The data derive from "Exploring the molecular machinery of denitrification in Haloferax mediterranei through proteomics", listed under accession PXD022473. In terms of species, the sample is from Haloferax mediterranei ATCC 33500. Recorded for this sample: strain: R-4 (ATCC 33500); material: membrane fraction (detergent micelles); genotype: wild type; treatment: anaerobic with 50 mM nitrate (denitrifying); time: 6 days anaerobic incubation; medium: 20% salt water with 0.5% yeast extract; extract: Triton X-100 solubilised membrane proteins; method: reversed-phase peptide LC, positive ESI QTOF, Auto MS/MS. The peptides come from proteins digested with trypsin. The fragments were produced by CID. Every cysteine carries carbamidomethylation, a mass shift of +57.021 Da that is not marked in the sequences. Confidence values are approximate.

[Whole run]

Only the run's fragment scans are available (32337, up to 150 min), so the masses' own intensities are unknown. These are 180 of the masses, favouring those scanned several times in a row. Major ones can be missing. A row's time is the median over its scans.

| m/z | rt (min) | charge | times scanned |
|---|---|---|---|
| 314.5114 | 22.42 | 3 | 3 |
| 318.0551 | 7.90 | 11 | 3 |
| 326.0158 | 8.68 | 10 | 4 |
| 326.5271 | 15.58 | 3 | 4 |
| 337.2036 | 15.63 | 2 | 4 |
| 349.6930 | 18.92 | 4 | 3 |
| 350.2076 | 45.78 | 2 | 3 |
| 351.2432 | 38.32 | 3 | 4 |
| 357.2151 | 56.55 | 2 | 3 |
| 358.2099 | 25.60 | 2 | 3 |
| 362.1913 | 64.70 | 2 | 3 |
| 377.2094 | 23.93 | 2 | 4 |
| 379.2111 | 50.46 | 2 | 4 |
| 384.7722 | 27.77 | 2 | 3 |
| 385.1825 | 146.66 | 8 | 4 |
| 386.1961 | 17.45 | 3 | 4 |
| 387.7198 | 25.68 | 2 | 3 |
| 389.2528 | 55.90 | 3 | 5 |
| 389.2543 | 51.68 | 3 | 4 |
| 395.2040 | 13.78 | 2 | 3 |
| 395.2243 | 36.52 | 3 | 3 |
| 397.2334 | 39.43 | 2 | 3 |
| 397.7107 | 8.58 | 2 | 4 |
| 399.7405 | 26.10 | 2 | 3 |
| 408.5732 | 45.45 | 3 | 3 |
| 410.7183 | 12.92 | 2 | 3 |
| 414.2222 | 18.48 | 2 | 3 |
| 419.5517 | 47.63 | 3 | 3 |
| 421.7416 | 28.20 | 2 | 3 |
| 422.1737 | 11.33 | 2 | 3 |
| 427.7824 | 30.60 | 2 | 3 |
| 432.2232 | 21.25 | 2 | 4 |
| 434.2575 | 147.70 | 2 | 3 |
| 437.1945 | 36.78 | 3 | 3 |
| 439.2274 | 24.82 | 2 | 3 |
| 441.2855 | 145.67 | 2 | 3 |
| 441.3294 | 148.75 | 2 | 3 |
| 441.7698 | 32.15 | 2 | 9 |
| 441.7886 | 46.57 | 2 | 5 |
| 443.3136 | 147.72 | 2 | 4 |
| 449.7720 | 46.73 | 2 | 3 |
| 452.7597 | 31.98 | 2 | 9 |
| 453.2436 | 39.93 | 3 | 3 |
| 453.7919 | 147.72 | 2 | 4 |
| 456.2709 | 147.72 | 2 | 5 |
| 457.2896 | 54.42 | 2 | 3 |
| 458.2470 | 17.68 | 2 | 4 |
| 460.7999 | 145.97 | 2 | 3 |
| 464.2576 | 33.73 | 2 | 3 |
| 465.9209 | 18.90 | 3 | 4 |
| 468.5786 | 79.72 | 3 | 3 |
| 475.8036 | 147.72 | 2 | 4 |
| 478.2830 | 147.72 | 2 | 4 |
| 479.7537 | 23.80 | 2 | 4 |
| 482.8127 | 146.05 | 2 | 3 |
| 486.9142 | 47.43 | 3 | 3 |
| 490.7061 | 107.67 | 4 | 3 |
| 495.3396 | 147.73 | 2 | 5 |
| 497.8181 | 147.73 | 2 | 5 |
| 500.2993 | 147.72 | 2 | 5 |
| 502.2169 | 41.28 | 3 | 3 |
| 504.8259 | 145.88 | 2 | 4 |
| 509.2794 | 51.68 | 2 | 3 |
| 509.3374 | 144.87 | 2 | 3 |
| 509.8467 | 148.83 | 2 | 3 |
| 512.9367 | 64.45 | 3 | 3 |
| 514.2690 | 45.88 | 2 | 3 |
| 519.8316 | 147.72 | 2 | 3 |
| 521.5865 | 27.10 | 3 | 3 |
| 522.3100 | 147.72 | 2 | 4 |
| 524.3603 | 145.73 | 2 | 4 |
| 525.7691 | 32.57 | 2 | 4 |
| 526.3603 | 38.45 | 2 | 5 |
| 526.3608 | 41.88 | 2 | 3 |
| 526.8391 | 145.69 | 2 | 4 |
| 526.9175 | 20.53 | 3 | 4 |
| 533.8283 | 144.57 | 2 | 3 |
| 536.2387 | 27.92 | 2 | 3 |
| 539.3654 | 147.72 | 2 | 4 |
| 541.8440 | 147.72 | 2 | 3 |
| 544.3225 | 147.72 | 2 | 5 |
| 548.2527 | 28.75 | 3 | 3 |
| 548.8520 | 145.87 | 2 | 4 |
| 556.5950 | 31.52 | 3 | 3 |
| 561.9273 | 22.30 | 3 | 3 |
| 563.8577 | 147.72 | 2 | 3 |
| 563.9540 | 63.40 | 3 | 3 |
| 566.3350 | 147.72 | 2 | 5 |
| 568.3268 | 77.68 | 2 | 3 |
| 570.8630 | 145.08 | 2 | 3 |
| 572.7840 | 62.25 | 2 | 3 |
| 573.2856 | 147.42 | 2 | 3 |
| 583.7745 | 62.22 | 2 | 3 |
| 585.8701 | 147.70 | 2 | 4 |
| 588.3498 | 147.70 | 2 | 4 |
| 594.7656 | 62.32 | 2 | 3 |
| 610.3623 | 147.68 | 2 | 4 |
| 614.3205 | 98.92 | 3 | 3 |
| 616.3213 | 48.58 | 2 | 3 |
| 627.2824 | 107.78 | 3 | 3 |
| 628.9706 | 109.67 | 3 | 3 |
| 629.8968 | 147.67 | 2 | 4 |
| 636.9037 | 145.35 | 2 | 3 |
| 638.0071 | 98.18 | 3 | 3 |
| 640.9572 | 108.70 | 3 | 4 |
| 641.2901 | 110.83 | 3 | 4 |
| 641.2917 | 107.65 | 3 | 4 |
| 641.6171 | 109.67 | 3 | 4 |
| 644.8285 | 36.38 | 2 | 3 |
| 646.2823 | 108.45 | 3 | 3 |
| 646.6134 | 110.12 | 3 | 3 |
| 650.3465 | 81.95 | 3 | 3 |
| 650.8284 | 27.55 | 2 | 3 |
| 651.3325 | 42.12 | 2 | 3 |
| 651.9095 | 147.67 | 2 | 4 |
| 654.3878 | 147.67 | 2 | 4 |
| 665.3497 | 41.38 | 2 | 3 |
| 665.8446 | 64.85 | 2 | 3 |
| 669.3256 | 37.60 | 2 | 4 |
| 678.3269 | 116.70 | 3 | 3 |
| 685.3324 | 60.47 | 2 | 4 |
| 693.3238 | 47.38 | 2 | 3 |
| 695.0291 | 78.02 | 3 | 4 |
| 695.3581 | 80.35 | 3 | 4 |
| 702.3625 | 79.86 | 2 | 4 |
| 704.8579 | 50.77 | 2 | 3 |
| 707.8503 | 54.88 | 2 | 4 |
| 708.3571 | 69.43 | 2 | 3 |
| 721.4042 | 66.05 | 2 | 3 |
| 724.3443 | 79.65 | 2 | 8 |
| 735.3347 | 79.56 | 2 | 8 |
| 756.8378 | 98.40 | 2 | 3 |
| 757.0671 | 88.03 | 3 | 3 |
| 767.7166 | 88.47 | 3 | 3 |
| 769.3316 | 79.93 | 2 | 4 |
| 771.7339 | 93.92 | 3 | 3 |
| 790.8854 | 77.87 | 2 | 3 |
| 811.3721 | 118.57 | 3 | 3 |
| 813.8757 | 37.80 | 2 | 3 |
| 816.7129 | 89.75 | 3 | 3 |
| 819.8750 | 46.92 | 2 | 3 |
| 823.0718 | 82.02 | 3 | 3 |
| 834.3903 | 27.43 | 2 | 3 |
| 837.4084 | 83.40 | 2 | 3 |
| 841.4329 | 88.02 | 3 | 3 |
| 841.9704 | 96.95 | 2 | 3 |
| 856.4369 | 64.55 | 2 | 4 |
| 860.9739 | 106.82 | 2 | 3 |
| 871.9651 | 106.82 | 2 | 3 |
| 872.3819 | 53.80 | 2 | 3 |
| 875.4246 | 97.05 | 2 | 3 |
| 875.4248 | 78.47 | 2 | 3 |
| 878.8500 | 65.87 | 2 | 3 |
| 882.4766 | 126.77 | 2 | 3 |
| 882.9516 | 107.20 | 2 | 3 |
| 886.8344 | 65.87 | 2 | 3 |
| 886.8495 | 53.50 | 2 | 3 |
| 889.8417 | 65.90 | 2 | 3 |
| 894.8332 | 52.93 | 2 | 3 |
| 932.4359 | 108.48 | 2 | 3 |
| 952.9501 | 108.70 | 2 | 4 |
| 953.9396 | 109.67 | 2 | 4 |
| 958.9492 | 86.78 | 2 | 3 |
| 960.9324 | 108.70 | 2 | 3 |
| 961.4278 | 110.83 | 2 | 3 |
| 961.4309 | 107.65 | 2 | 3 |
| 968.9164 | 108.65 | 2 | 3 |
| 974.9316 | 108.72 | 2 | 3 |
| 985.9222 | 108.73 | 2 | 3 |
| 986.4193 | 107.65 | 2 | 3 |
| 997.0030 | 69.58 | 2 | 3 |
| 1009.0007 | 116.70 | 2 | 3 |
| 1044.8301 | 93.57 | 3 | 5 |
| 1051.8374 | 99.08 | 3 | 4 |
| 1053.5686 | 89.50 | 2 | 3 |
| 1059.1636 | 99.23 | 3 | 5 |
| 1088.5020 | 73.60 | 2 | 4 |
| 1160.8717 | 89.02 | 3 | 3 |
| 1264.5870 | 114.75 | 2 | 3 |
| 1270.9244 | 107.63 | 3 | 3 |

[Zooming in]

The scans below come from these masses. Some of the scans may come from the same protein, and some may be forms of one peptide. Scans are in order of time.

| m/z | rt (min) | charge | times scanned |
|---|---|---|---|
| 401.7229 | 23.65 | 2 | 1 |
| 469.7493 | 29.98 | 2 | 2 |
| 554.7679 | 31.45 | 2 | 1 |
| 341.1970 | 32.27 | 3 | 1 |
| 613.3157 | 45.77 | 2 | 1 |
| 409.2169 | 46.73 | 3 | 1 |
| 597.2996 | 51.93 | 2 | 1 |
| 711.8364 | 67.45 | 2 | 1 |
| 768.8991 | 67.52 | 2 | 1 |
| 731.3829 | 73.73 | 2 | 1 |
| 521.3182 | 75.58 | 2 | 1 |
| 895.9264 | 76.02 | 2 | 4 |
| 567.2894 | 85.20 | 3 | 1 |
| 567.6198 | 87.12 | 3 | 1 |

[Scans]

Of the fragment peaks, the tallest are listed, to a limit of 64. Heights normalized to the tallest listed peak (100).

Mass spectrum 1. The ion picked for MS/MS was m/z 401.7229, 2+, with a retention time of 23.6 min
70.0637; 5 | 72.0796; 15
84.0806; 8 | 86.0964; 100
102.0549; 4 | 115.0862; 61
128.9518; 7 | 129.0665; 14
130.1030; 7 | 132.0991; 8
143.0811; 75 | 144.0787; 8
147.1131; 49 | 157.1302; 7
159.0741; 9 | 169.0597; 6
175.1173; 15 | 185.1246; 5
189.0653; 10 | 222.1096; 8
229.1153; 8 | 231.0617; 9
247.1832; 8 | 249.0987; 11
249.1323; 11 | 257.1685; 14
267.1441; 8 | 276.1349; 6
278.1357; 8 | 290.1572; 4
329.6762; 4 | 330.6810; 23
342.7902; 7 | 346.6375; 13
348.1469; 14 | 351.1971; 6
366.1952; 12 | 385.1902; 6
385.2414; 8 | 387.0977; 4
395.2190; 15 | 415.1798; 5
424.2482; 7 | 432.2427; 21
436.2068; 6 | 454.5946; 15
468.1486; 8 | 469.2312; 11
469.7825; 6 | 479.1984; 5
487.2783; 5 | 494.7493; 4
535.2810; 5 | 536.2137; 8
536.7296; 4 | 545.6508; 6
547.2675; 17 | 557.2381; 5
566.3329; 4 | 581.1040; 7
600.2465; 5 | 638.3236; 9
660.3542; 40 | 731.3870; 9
Assigned peaks:
| m/z | ion |
|---|---|
| 147.11 | y1 +K |
| 432.24 | y4 +DAV |
| 547.27 | y5 +D |
| 660.35 | y6 +L |
| 330.68 | y6^2 |
| 731.39 | y7 +A |
| 366.20 | y7^2 |
| 143.08 | b2 +AA |
| 638.32 | b7-18 |
| 115.09 | a2 |
| 229.12 | LD internal |
| 231.06 | DD internal |
| 415.18 | ALDD internal |
| 72.08 | Imm-V |
| 84.08 | Imm-K-17 |
| 86.10 | Imm-L/I |
Candidate: AALDDAVK, 0.90
From: Acyl-CoA dehydrogenase (acd, I3R3Q8)

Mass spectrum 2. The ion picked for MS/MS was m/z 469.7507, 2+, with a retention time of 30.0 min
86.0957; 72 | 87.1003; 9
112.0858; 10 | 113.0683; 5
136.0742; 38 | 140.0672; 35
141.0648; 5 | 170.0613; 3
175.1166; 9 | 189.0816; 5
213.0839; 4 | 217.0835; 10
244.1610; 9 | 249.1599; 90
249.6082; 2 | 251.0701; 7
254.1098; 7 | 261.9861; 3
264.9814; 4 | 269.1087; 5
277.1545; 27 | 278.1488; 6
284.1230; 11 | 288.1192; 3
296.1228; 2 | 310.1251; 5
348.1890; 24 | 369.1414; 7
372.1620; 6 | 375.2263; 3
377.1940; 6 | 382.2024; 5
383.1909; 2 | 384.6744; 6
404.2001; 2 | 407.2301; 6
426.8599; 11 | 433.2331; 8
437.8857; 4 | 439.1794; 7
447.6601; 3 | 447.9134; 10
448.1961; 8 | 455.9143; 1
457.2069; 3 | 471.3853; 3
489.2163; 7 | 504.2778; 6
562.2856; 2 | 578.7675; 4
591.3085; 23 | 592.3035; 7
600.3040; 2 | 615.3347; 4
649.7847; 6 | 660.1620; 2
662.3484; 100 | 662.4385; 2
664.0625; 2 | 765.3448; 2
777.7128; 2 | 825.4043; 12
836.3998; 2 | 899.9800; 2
Assigned peaks:
| m/z | ion |
|---|---|
| 175.12 | y1 +R |
| 504.28 | y4 +EIS |
| 591.31 | y5 +S |
| 662.35 | y6 +A |
| 825.40 | y7 +Y |
| 277.15 | b2 +LY |
| 348.19 | b3 +A |
| 404.20 | y7-18^2 |
| 249.16 | a2 |
| 217.08 | SE internal |
| 288.12 | ASE internal |
| 86.10 | Imm-L/I |
| 112.09 | Imm-R-17 |
| 136.07 | Imm-Y |
| 87.10 | Imm-L/I+i |
Candidate: LYASEISR, 0.99
From: Acyl-CoA dehydrogenase (acd, I3R3Q8)

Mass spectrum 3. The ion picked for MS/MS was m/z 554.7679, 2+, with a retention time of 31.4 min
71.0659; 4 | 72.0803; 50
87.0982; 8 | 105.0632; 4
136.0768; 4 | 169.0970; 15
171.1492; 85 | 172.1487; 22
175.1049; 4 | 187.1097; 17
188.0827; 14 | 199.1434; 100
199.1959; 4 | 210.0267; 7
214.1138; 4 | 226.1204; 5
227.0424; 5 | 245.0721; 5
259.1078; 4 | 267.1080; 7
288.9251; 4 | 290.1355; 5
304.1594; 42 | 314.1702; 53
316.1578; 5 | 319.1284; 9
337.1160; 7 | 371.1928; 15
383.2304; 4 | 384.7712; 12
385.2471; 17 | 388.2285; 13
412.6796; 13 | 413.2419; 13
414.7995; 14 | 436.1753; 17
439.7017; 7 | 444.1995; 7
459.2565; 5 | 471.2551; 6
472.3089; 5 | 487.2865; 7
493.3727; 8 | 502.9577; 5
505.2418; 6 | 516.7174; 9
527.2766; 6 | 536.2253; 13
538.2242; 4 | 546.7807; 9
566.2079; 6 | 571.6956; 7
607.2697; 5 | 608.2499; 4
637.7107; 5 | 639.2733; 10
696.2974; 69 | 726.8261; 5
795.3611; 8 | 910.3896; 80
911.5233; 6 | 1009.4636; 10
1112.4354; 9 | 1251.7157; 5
Assigned peaks:
| m/z | ion |
|---|---|
| 304.16 | y2 +ER |
| 639.27 | y5 +GYD |
| 696.30 | y6 +G |
| 795.36 | y7 +V |
| 910.39 | y8 +D |
| 1009.46 | y9 +V |
| 505.24 | y9^2 |
| 199.14 | b2 +VV |
| 314.17 | b3 +D |
| 413.24 | b4 +V |
| 527.28 | b6 +GG |
| 171.15 | a2 |
| 385.25 | a4 |
| 371.19 | VDVG internal |
| 72.08 | Imm-V |
| 136.08 | Imm-Y |
Candidate: VVDVGGYDER, 0.99
From: Quinoprotein glucose dehydrogenase (qgd, I3R3B1)

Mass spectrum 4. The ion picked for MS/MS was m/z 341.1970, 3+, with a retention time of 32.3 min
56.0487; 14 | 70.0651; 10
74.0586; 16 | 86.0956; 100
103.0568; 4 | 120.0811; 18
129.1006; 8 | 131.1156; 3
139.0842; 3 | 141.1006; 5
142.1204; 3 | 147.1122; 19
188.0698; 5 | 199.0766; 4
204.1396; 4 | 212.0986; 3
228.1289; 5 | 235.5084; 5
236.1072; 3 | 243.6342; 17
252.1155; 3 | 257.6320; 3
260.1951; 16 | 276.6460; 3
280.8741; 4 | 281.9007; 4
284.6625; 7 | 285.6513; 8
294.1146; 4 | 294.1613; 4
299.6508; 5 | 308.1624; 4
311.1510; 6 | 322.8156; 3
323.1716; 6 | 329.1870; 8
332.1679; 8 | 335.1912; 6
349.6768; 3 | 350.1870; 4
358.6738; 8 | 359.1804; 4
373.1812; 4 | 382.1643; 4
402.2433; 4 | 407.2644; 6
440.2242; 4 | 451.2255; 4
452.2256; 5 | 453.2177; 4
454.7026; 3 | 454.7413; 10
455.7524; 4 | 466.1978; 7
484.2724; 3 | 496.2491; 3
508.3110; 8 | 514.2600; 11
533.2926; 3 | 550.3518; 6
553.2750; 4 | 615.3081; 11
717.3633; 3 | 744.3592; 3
Assigned peaks:
| m/z | ion |
|---|---|
| 147.11 | y1 +K |
| 74.06 | y1^2 |
| 260.20 | y2 +I |
| 407.26 | y3 +F |
| 204.14 | y3^2 |
| 508.31 | y4 +T |
| 454.74 | y7^2 +RDE |
| 514.26 | b4 |
| 257.63 | b4^2 |
| 615.31 | b5 +T |
| 308.16 | b5^2 |
| 129.10 | y1-18 |
| 496.25 | b4-18 |
| 299.65 | b5-17^2 |
| 744.36 | b6-18 |
| 373.18 | b6-17^2 |
| 335.19 | precursor-18^3 |
| 86.10 | Imm-L/I |
| 120.08 | Imm-F |
Candidate: IRDETFIK, 0.90
From: Acyl-CoA dehydrogenase (acd, I3R3Q8)

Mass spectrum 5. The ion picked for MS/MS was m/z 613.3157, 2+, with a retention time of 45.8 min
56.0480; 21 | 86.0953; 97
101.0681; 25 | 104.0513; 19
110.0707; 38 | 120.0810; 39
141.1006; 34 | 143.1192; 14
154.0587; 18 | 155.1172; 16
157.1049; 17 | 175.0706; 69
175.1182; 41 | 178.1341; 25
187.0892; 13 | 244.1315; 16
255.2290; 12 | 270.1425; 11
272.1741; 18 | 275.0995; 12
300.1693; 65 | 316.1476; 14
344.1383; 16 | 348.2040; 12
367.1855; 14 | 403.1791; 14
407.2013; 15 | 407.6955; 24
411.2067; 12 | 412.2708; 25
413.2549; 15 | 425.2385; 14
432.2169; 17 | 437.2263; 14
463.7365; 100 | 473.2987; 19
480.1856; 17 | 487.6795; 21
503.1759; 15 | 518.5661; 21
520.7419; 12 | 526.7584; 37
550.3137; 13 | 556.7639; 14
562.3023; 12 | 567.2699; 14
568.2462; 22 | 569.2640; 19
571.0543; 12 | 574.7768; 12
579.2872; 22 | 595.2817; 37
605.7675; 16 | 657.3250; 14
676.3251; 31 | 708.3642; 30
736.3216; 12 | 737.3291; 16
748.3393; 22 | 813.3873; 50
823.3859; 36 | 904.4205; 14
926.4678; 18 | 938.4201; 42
Assigned peaks:
| m/z | ion |
|---|---|
| 175.12 | y1 +R |
| 676.33 | y6 |
| 813.39 | y7 +H |
| 407.20 | y7^2 |
| 926.47 | y8 +L |
| 463.74 | y8^2 |
| 300.17 | b2 +IW |
| 413.25 | b3 +L |
| 550.31 | b4 +H |
| 938.42 | b8 |
| 272.17 | a2 |
| 437.23 | WLH internal |
| 86.10 | Imm-L/I |
| 110.07 | Imm-H |
Candidate: IWLHDESGLR, 0.85
From: Quinoprotein glucose dehydrogenase (qgd, I3R3B1)

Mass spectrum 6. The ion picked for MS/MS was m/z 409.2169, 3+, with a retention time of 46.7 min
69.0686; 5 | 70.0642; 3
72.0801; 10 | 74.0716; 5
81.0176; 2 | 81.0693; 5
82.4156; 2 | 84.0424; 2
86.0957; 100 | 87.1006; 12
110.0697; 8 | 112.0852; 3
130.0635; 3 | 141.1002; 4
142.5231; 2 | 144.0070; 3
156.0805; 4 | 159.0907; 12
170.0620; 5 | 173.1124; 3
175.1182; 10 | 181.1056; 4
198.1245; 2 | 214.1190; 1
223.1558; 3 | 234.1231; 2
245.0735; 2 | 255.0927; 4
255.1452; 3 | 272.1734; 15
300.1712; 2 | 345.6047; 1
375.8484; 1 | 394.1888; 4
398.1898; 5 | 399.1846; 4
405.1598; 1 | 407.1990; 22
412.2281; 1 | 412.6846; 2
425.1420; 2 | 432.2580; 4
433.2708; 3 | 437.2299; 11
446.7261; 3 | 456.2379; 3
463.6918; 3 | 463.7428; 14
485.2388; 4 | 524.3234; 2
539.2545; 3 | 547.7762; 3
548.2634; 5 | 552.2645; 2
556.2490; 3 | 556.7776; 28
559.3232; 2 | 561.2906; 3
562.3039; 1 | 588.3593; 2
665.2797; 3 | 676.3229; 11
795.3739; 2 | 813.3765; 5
Same neutral mass as scan 5, in a different charge state. The peaks in common include scan 5's b2, y1, y6, y7, y7^2 and y8^2.
Assigned peaks:
| m/z | ion |
|---|---|
| 175.12 | y1 +R |
| 432.26 | y4 +SGL |
| 561.29 | y5 +E |
| 676.32 | y6 +D |
| 813.38 | y7 +H |
| 407.20 | y7^2 |
| 463.74 | y8^2 +L |
| 556.78 | y9^2 +W |
| 300.17 | b2 +IW |
| 795.37 | y7-18 |
| 398.19 | y7-18^2 |
| 547.78 | y9-18^2 |
| 548.26 | y9-17^2 |
| 272.17 | a2 |
| 437.23 | WLH internal |
| 86.10 | Imm-L/I |
| 110.07 | Imm-H |
| 112.09 | Imm-R-17 |
| 159.09 | Imm-W |
| 87.10 | Imm-L/I+i |
Candidate: IWLHDESGLR, 0.99
From: Quinoprotein glucose dehydrogenase (qgd, I3R3B1)

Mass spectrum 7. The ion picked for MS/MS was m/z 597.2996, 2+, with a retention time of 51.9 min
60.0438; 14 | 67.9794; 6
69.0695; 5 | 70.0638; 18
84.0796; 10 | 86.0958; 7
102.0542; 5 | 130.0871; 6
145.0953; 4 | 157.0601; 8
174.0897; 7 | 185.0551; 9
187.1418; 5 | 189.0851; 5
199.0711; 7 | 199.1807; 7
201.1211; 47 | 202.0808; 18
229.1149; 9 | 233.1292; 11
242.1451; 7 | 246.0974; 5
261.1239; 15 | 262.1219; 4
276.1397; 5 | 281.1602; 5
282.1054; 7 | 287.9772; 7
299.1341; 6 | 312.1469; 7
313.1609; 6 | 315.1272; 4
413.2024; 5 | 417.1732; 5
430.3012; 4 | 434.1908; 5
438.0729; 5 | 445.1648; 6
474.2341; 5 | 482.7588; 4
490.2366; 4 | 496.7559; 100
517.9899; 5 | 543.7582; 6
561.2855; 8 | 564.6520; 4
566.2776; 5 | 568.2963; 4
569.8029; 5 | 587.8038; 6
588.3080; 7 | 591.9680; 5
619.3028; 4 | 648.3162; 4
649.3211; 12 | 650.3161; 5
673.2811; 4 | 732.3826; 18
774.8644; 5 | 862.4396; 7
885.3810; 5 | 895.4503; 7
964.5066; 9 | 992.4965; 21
Assigned peaks:
| m/z | ion |
|---|---|
| 619.30 | y5 |
| 732.38 | y6 +L |
| 895.45 | y7 +Y |
| 992.50 | y8 +P |
| 496.76 | y8^2 |
| 202.08 | b2 +SN |
| 299.13 | b3 +P |
| 185.06 | b2-17 |
| 282.11 | b3-17 |
| 445.16 | b4-17 |
| 673.28 | b6-17 |
| 60.04 | a1 |
| 174.09 | a2 |
| 233.13 | PY-28 internal |
| 261.12 | PY internal |
| 70.06 | Imm-P |
| 86.10 | Imm-L/I |
Candidate: SNPYLDITDR, 0.85
From: Quinoprotein glucose dehydrogenase (qgd, I3R3B1)

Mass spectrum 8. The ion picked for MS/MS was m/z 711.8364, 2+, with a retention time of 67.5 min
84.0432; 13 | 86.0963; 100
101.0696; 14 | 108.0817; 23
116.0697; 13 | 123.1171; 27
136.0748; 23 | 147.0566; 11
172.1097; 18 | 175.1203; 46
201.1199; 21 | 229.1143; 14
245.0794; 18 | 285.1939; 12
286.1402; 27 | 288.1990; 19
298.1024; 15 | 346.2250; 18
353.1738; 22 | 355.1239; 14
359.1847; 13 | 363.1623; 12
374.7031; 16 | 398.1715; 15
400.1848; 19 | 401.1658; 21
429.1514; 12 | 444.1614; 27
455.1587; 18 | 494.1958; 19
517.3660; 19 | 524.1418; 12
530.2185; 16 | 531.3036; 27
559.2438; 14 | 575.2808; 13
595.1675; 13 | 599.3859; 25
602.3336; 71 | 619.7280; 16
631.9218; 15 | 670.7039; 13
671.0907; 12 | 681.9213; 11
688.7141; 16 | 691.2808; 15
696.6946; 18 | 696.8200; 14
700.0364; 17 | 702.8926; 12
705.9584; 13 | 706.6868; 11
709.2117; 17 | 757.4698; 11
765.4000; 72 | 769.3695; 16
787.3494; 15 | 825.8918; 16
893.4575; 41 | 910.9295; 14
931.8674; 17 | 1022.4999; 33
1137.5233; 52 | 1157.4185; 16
Assigned peaks:
| m/z | ion |
|---|---|
| 175.12 | y1 +R |
| 288.20 | y2 +L |
| 531.30 | y4 +WG |
| 602.33 | y5 +A |
| 765.40 | y6 +Y |
| 893.46 | y7 +Q |
| 1022.50 | y8 +E |
| 1137.52 | y9 +D |
| 286.14 | b3 +DGL |
| 401.17 | b4 +D |
| 530.22 | b5 +E |
| 363.16 | QYA internal |
| 84.04 | Imm-E-18 |
| 86.10 | Imm-L/I |
| 101.07 | Imm-Q |
| 136.07 | Imm-Y |
Candidate: DGLDEQYAWGLR, 0.99
From: Quinoprotein glucose dehydrogenase (qgd, I3R3B1)

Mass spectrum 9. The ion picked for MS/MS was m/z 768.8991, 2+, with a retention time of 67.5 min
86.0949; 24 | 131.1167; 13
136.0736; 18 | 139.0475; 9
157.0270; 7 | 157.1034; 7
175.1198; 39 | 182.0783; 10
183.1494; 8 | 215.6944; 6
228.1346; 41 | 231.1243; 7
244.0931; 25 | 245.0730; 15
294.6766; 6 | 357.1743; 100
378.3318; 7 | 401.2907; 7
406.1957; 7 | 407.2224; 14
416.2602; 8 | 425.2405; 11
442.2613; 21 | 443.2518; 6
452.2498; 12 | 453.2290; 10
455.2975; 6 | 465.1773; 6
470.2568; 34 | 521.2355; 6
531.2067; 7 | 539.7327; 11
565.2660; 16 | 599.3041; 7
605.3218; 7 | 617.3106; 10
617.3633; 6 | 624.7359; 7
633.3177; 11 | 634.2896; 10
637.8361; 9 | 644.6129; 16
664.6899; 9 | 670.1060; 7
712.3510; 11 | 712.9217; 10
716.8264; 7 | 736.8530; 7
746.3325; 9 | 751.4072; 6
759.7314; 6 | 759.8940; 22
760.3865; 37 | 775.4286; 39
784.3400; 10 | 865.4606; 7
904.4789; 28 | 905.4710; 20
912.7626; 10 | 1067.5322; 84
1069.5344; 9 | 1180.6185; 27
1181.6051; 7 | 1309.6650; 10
Assigned peaks:
| m/z | ion |
|---|---|
| 175.12 | y1 +R |
| 401.29 | y3 +IL |
| 617.36 | y5 +SE |
| 775.43 | y7 +GT |
| 904.48 | y8 +E |
| 1067.53 | y9 +Y |
| 1180.62 | y10 +I |
| 1309.67 | y11 +E |
| 712.35 | y12^2 +N |
| 228.13 | b2 +LN |
| 357.17 | b3 +E |
| 470.26 | b4 +I |
| 633.32 | b5 +Y |
| 452.25 | b4-18 |
| 453.23 | b4-17 |
| 759.89 | precursor-18^2 |
| 760.39 | precursor-17^2 |
| 244.09 | NE internal |
| 406.20 | EIY internal |
| 443.25 | SEIL internal |
| 86.09 | Imm-L/I |
| 136.07 | Imm-Y |
Candidate: LNEIYEGTSEILR, 0.99
From: Acyl-CoA dehydrogenase (acd, I3R3Q8)

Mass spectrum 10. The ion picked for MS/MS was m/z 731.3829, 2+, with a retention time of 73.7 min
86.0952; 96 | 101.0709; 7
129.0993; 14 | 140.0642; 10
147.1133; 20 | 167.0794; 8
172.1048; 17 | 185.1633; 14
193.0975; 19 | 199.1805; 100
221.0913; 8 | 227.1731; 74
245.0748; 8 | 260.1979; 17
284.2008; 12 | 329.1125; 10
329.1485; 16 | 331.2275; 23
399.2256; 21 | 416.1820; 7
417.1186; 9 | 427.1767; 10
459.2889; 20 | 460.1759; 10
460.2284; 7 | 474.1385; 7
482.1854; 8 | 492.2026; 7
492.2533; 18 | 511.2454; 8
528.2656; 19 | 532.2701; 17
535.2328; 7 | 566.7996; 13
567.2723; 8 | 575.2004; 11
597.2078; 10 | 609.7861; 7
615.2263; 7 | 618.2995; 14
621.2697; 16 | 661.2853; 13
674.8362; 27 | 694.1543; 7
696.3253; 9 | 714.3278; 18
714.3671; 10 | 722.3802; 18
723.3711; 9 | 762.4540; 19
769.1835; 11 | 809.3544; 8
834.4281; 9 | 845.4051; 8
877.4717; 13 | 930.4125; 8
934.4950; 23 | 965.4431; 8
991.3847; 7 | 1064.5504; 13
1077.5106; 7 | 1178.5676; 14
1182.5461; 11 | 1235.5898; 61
Assigned peaks:
| m/z | ion |
|---|---|
| 147.11 | y1 +K |
| 260.20 | y2 +L |
| 331.23 | y3 +A |
| 459.29 | y4 +Q |
| 762.45 | y7 +GFV |
| 877.47 | y8 +D |
| 934.50 | y9 +G |
| 532.27 | y10^2 +E |
| 1178.57 | y11 +D |
| 1235.59 | y12 +G |
| 618.30 | y12^2 |
| 674.84 | y13^2 +L |
| 227.17 | b2 +LL |
| 284.20 | b3 +G |
| 399.23 | b4 +D |
| 528.27 | b5 +E |
| 609.79 | y12-17^2 |
| 567.27 | b6-18 |
| 199.18 | a2 |
| 722.38 | precursor-18^2 |
| 245.07 | DE internal |
| 86.10 | Imm-L/I |
| 101.07 | Imm-Q |
Candidate: LLGDEGDGFVQALK, 0.99
From: Acyl-CoA dehydrogenase (acd, I3R3Q8)

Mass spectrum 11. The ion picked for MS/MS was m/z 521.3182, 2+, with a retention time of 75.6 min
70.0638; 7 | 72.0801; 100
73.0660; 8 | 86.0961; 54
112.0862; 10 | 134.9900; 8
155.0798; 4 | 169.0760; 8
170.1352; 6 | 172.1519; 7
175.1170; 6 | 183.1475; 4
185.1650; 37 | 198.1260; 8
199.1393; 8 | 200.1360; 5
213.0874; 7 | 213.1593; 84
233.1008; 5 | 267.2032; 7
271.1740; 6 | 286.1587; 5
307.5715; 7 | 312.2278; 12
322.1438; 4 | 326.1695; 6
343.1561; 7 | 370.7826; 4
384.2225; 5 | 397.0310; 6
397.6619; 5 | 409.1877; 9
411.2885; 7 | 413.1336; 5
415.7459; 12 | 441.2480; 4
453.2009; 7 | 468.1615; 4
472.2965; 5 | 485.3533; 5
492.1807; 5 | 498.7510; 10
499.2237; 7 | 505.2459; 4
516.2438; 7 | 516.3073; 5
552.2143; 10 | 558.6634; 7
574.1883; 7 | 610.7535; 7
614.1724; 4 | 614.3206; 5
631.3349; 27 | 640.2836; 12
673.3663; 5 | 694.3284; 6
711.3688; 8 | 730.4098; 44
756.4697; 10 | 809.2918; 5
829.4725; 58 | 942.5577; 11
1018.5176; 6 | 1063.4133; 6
Assigned peaks:
| m/z | ion |
|---|---|
| 175.12 | y1 +R |
| 516.31 | y4 +DLI |
| 631.33 | y5 +D |
| 730.41 | y6 +V |
| 829.47 | y7 +V |
| 942.56 | y8 +L |
| 213.16 | b2 +VL |
| 312.23 | b3 +V |
| 411.29 | b4 +V |
| 271.17 | y2-17 |
| 614.32 | y5-17 |
| 185.17 | a2 |
| 72.08 | Imm-V |
| 86.10 | Imm-L/I |
| 112.09 | Imm-R-17 |
Candidate: VLVVDDLIR, 0.99
From: Adenine phosphoribosyltransferase (apt1, I3R1E8)

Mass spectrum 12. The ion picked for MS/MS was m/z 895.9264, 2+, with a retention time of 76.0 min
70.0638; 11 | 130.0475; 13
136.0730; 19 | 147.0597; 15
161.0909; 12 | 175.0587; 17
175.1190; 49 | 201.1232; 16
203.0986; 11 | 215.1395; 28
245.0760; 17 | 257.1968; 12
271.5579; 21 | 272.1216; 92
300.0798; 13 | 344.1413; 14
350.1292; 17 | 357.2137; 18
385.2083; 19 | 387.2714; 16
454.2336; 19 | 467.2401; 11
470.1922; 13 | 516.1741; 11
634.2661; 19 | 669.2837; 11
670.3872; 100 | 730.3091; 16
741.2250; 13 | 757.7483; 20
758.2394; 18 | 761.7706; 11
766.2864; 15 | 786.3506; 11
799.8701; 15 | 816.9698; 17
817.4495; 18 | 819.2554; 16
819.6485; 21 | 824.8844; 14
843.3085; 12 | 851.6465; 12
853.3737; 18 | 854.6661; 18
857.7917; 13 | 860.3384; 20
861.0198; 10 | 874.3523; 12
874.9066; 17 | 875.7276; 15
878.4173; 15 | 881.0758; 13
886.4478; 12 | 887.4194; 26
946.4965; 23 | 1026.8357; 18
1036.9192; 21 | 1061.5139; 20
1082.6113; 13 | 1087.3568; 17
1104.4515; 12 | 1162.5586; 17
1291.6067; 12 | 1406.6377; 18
Assigned peaks:
| m/z | ion |
|---|---|
| 175.12 | y1 +R |
| 387.27 | y3 +LV |
| 670.39 | y6 +PAD |
| 817.45 | y7 +F |
| 946.50 | y8 +E |
| 1061.51 | y9 +D |
| 1162.56 | y10 +T |
| 1291.61 | y11 +E |
| 1406.64 | y12 +D |
| 824.88 | y14^2 +EI |
| 272.12 | b3 +AAE |
| 385.21 | b4 +I |
| 357.21 | a4 |
| 887.42 | precursor-17^2 |
| 70.06 | Imm-P |
Candidate: AAEIDETDEFPADLVR, 0.99
From: Acyl-CoA dehydrogenase (acd, I3R3Q8)

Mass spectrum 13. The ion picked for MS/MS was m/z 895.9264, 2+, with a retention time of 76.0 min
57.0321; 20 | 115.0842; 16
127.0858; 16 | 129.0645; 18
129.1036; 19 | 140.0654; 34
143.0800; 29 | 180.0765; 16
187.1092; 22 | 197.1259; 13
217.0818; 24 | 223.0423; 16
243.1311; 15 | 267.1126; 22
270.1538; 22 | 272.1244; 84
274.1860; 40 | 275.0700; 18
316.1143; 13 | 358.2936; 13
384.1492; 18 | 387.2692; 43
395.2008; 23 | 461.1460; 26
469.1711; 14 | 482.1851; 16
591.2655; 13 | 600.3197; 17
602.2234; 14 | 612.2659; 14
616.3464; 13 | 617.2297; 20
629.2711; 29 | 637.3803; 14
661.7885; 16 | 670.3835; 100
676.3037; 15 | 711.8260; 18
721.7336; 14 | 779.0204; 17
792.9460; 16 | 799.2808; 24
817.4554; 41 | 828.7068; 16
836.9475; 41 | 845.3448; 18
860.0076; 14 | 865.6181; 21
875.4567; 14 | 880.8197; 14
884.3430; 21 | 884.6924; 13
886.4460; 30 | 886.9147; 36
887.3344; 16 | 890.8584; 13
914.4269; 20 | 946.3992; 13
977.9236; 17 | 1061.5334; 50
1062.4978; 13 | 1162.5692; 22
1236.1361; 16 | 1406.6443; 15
Same precursor as scan 12 and at about the same time. The peaks in common include that scan's b3, y3, y6, y7, y9, y10 and y12.
Assigned peaks:
| m/z | ion |
|---|---|
| 274.19 | y2 +VR |
| 387.27 | y3 +L |
| 670.38 | y6 +PAD |
| 817.46 | y7 +F |
| 1061.53 | y9 +DE |
| 1162.57 | y10 +T |
| 1406.64 | y12 +DE |
| 143.08 | b2 +AA |
| 272.12 | b3 +E |
| 629.27 | b6 +IDE |
| 845.34 | b8 +TD |
| 115.08 | a2 |
| 886.91 | precursor-18^2 |
| 461.15 | DETD internal |
Candidate: AAEIDETDEFPADLVR, 0.99
From: Acyl-CoA dehydrogenase (acd, I3R3Q8)

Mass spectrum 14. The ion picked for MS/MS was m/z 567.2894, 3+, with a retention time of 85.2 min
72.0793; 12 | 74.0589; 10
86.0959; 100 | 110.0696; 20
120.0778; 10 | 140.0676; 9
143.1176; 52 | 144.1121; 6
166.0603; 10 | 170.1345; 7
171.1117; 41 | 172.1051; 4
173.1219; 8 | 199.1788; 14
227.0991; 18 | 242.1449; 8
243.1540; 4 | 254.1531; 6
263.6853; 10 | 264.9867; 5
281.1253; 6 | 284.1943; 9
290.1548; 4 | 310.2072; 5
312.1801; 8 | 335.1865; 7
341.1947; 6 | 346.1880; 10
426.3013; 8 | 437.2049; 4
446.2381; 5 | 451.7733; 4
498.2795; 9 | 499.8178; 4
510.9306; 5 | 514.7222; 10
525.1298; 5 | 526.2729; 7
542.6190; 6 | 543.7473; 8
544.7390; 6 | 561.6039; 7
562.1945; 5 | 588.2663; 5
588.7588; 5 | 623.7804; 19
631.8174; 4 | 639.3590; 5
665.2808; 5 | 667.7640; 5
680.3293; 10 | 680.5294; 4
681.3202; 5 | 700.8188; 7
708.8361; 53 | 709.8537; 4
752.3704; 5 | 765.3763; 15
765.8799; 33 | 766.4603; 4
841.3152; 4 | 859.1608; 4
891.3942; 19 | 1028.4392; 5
Assigned peaks:
| m/z | ion |
|---|---|
| 346.19 | y3 +NGR |
| 891.39 | y8 |
| 1028.44 | y9 +H |
| 514.72 | y9^2 |
| 588.27 | y10^2 +F |
| 623.78 | y11^2 +A |
| 680.33 | y12^2 +L |
| 708.84 | y13^2 +G |
| 765.38 | y14^2 +L |
| 171.11 | b2 +GL |
| 284.19 | b3 +L |
| 143.12 | a2 |
| 561.60 | precursor-17^3 |
| 86.10 | Imm-L/I |
| 110.07 | Imm-H |
Candidate: GLLGLAFHPEFGDNGR, 0.99
From: Quinoprotein glucose dehydrogenase (qgd, I3R3B1)

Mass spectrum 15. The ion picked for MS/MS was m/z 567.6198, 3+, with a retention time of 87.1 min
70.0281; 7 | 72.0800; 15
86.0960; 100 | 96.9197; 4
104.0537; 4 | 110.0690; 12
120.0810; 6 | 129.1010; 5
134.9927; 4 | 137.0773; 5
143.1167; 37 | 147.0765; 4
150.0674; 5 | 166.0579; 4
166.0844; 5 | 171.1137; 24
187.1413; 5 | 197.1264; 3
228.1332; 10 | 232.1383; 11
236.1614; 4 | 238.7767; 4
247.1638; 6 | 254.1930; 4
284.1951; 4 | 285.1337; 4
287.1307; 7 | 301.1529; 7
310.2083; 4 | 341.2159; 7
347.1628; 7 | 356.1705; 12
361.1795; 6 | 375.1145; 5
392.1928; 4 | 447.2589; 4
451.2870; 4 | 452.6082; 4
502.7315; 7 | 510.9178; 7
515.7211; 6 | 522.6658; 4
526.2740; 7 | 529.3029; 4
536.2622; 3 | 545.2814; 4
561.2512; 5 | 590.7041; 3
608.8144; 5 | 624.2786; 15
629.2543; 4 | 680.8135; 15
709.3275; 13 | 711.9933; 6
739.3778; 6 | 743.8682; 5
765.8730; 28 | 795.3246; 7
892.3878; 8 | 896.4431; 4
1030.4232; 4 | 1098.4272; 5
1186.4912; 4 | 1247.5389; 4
Compared with scan 14, this peptide measures about 0.99 Da heavier. Shared peaks include scan 14's b2 and b3. Moved by the same mass, divided by the ion's charge: that scan's y8 to 892.39, y11^2 to 624.28, y12^2 to 680.81, y13^2 to 709.33, y14^2 to 765.87.
Assigned peaks:
| m/z | ion |
|---|---|
| 232.14 | y2 +GR |
| 347.16 | y3 +N[+0.9840] |
| 795.32 | y7 |
| 892.39 | y8 +P |
| 1247.54 | y11 +AFH |
| 624.28 | y11^2 |
| 680.81 | y12^2 +L |
| 709.33 | y13^2 +G |
| 765.87 | y14^2 +L |
| 510.92 | y14^3 |
| 171.11 | b2 +GL |
| 284.20 | b3 +L |
| 341.22 | b4 +G |
| 143.12 | a2 |
| 285.13 | FH internal |
| 356.17 | AFH internal |
| 86.10 | Imm-L/I |
| 110.07 | Imm-H |
| 120.08 | Imm-F |
Candidate: GLLGLAFHPEFGDN[+0.9840]GR, 0.98
From: Quinoprotein glucose dehydrogenase (qgd, I3R3B1)

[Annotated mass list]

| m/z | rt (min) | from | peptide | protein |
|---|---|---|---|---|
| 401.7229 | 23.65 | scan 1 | AALDDAVK | acd |
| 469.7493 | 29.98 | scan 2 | LYASEISR | acd |
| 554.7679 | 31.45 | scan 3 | VVDVGGYDER | qgd |
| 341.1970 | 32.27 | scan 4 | IRDETFIK | acd |
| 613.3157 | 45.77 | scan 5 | IWLHDESGLR | qgd |
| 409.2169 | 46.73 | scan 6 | IWLHDESGLR | qgd |
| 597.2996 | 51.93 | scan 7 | SNPYLDITDR | qgd |
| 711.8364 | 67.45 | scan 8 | DGLDEQYAWGLR | qgd |
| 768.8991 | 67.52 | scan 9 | LNEIYEGTSEILR | acd |
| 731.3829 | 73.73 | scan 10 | LLGDEGDGFVQALK | acd |
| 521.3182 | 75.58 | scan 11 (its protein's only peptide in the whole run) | VLVVDDLIR | apt1 (rests on one peptide) |
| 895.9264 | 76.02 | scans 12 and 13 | AAEIDETDEFPADLVR | acd |
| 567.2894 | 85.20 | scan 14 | GLLGLAFHPEFGDNGR | qgd |
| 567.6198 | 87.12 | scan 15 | GLLGLAFHPEFGDN[+0.9840]GR | qgd |

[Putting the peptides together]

- Scans 1, 2, 4, 9, 10, 12 and 13: 6 peptides of Acyl-CoA dehydrogenase (acd, I3R3Q8). These scans cover residues 28-43, 225-238, 257-264, 308-315, 322-329 and 359-371 of its 380 residues.
- Scans 3, 5, 6, 7, 8, 14 and 15: 5 peptides of Quinoprotein glucose dehydrogenase (qgd, I3R3B1). These scans cover residues 106-151 and 289-300 of its 470 residues.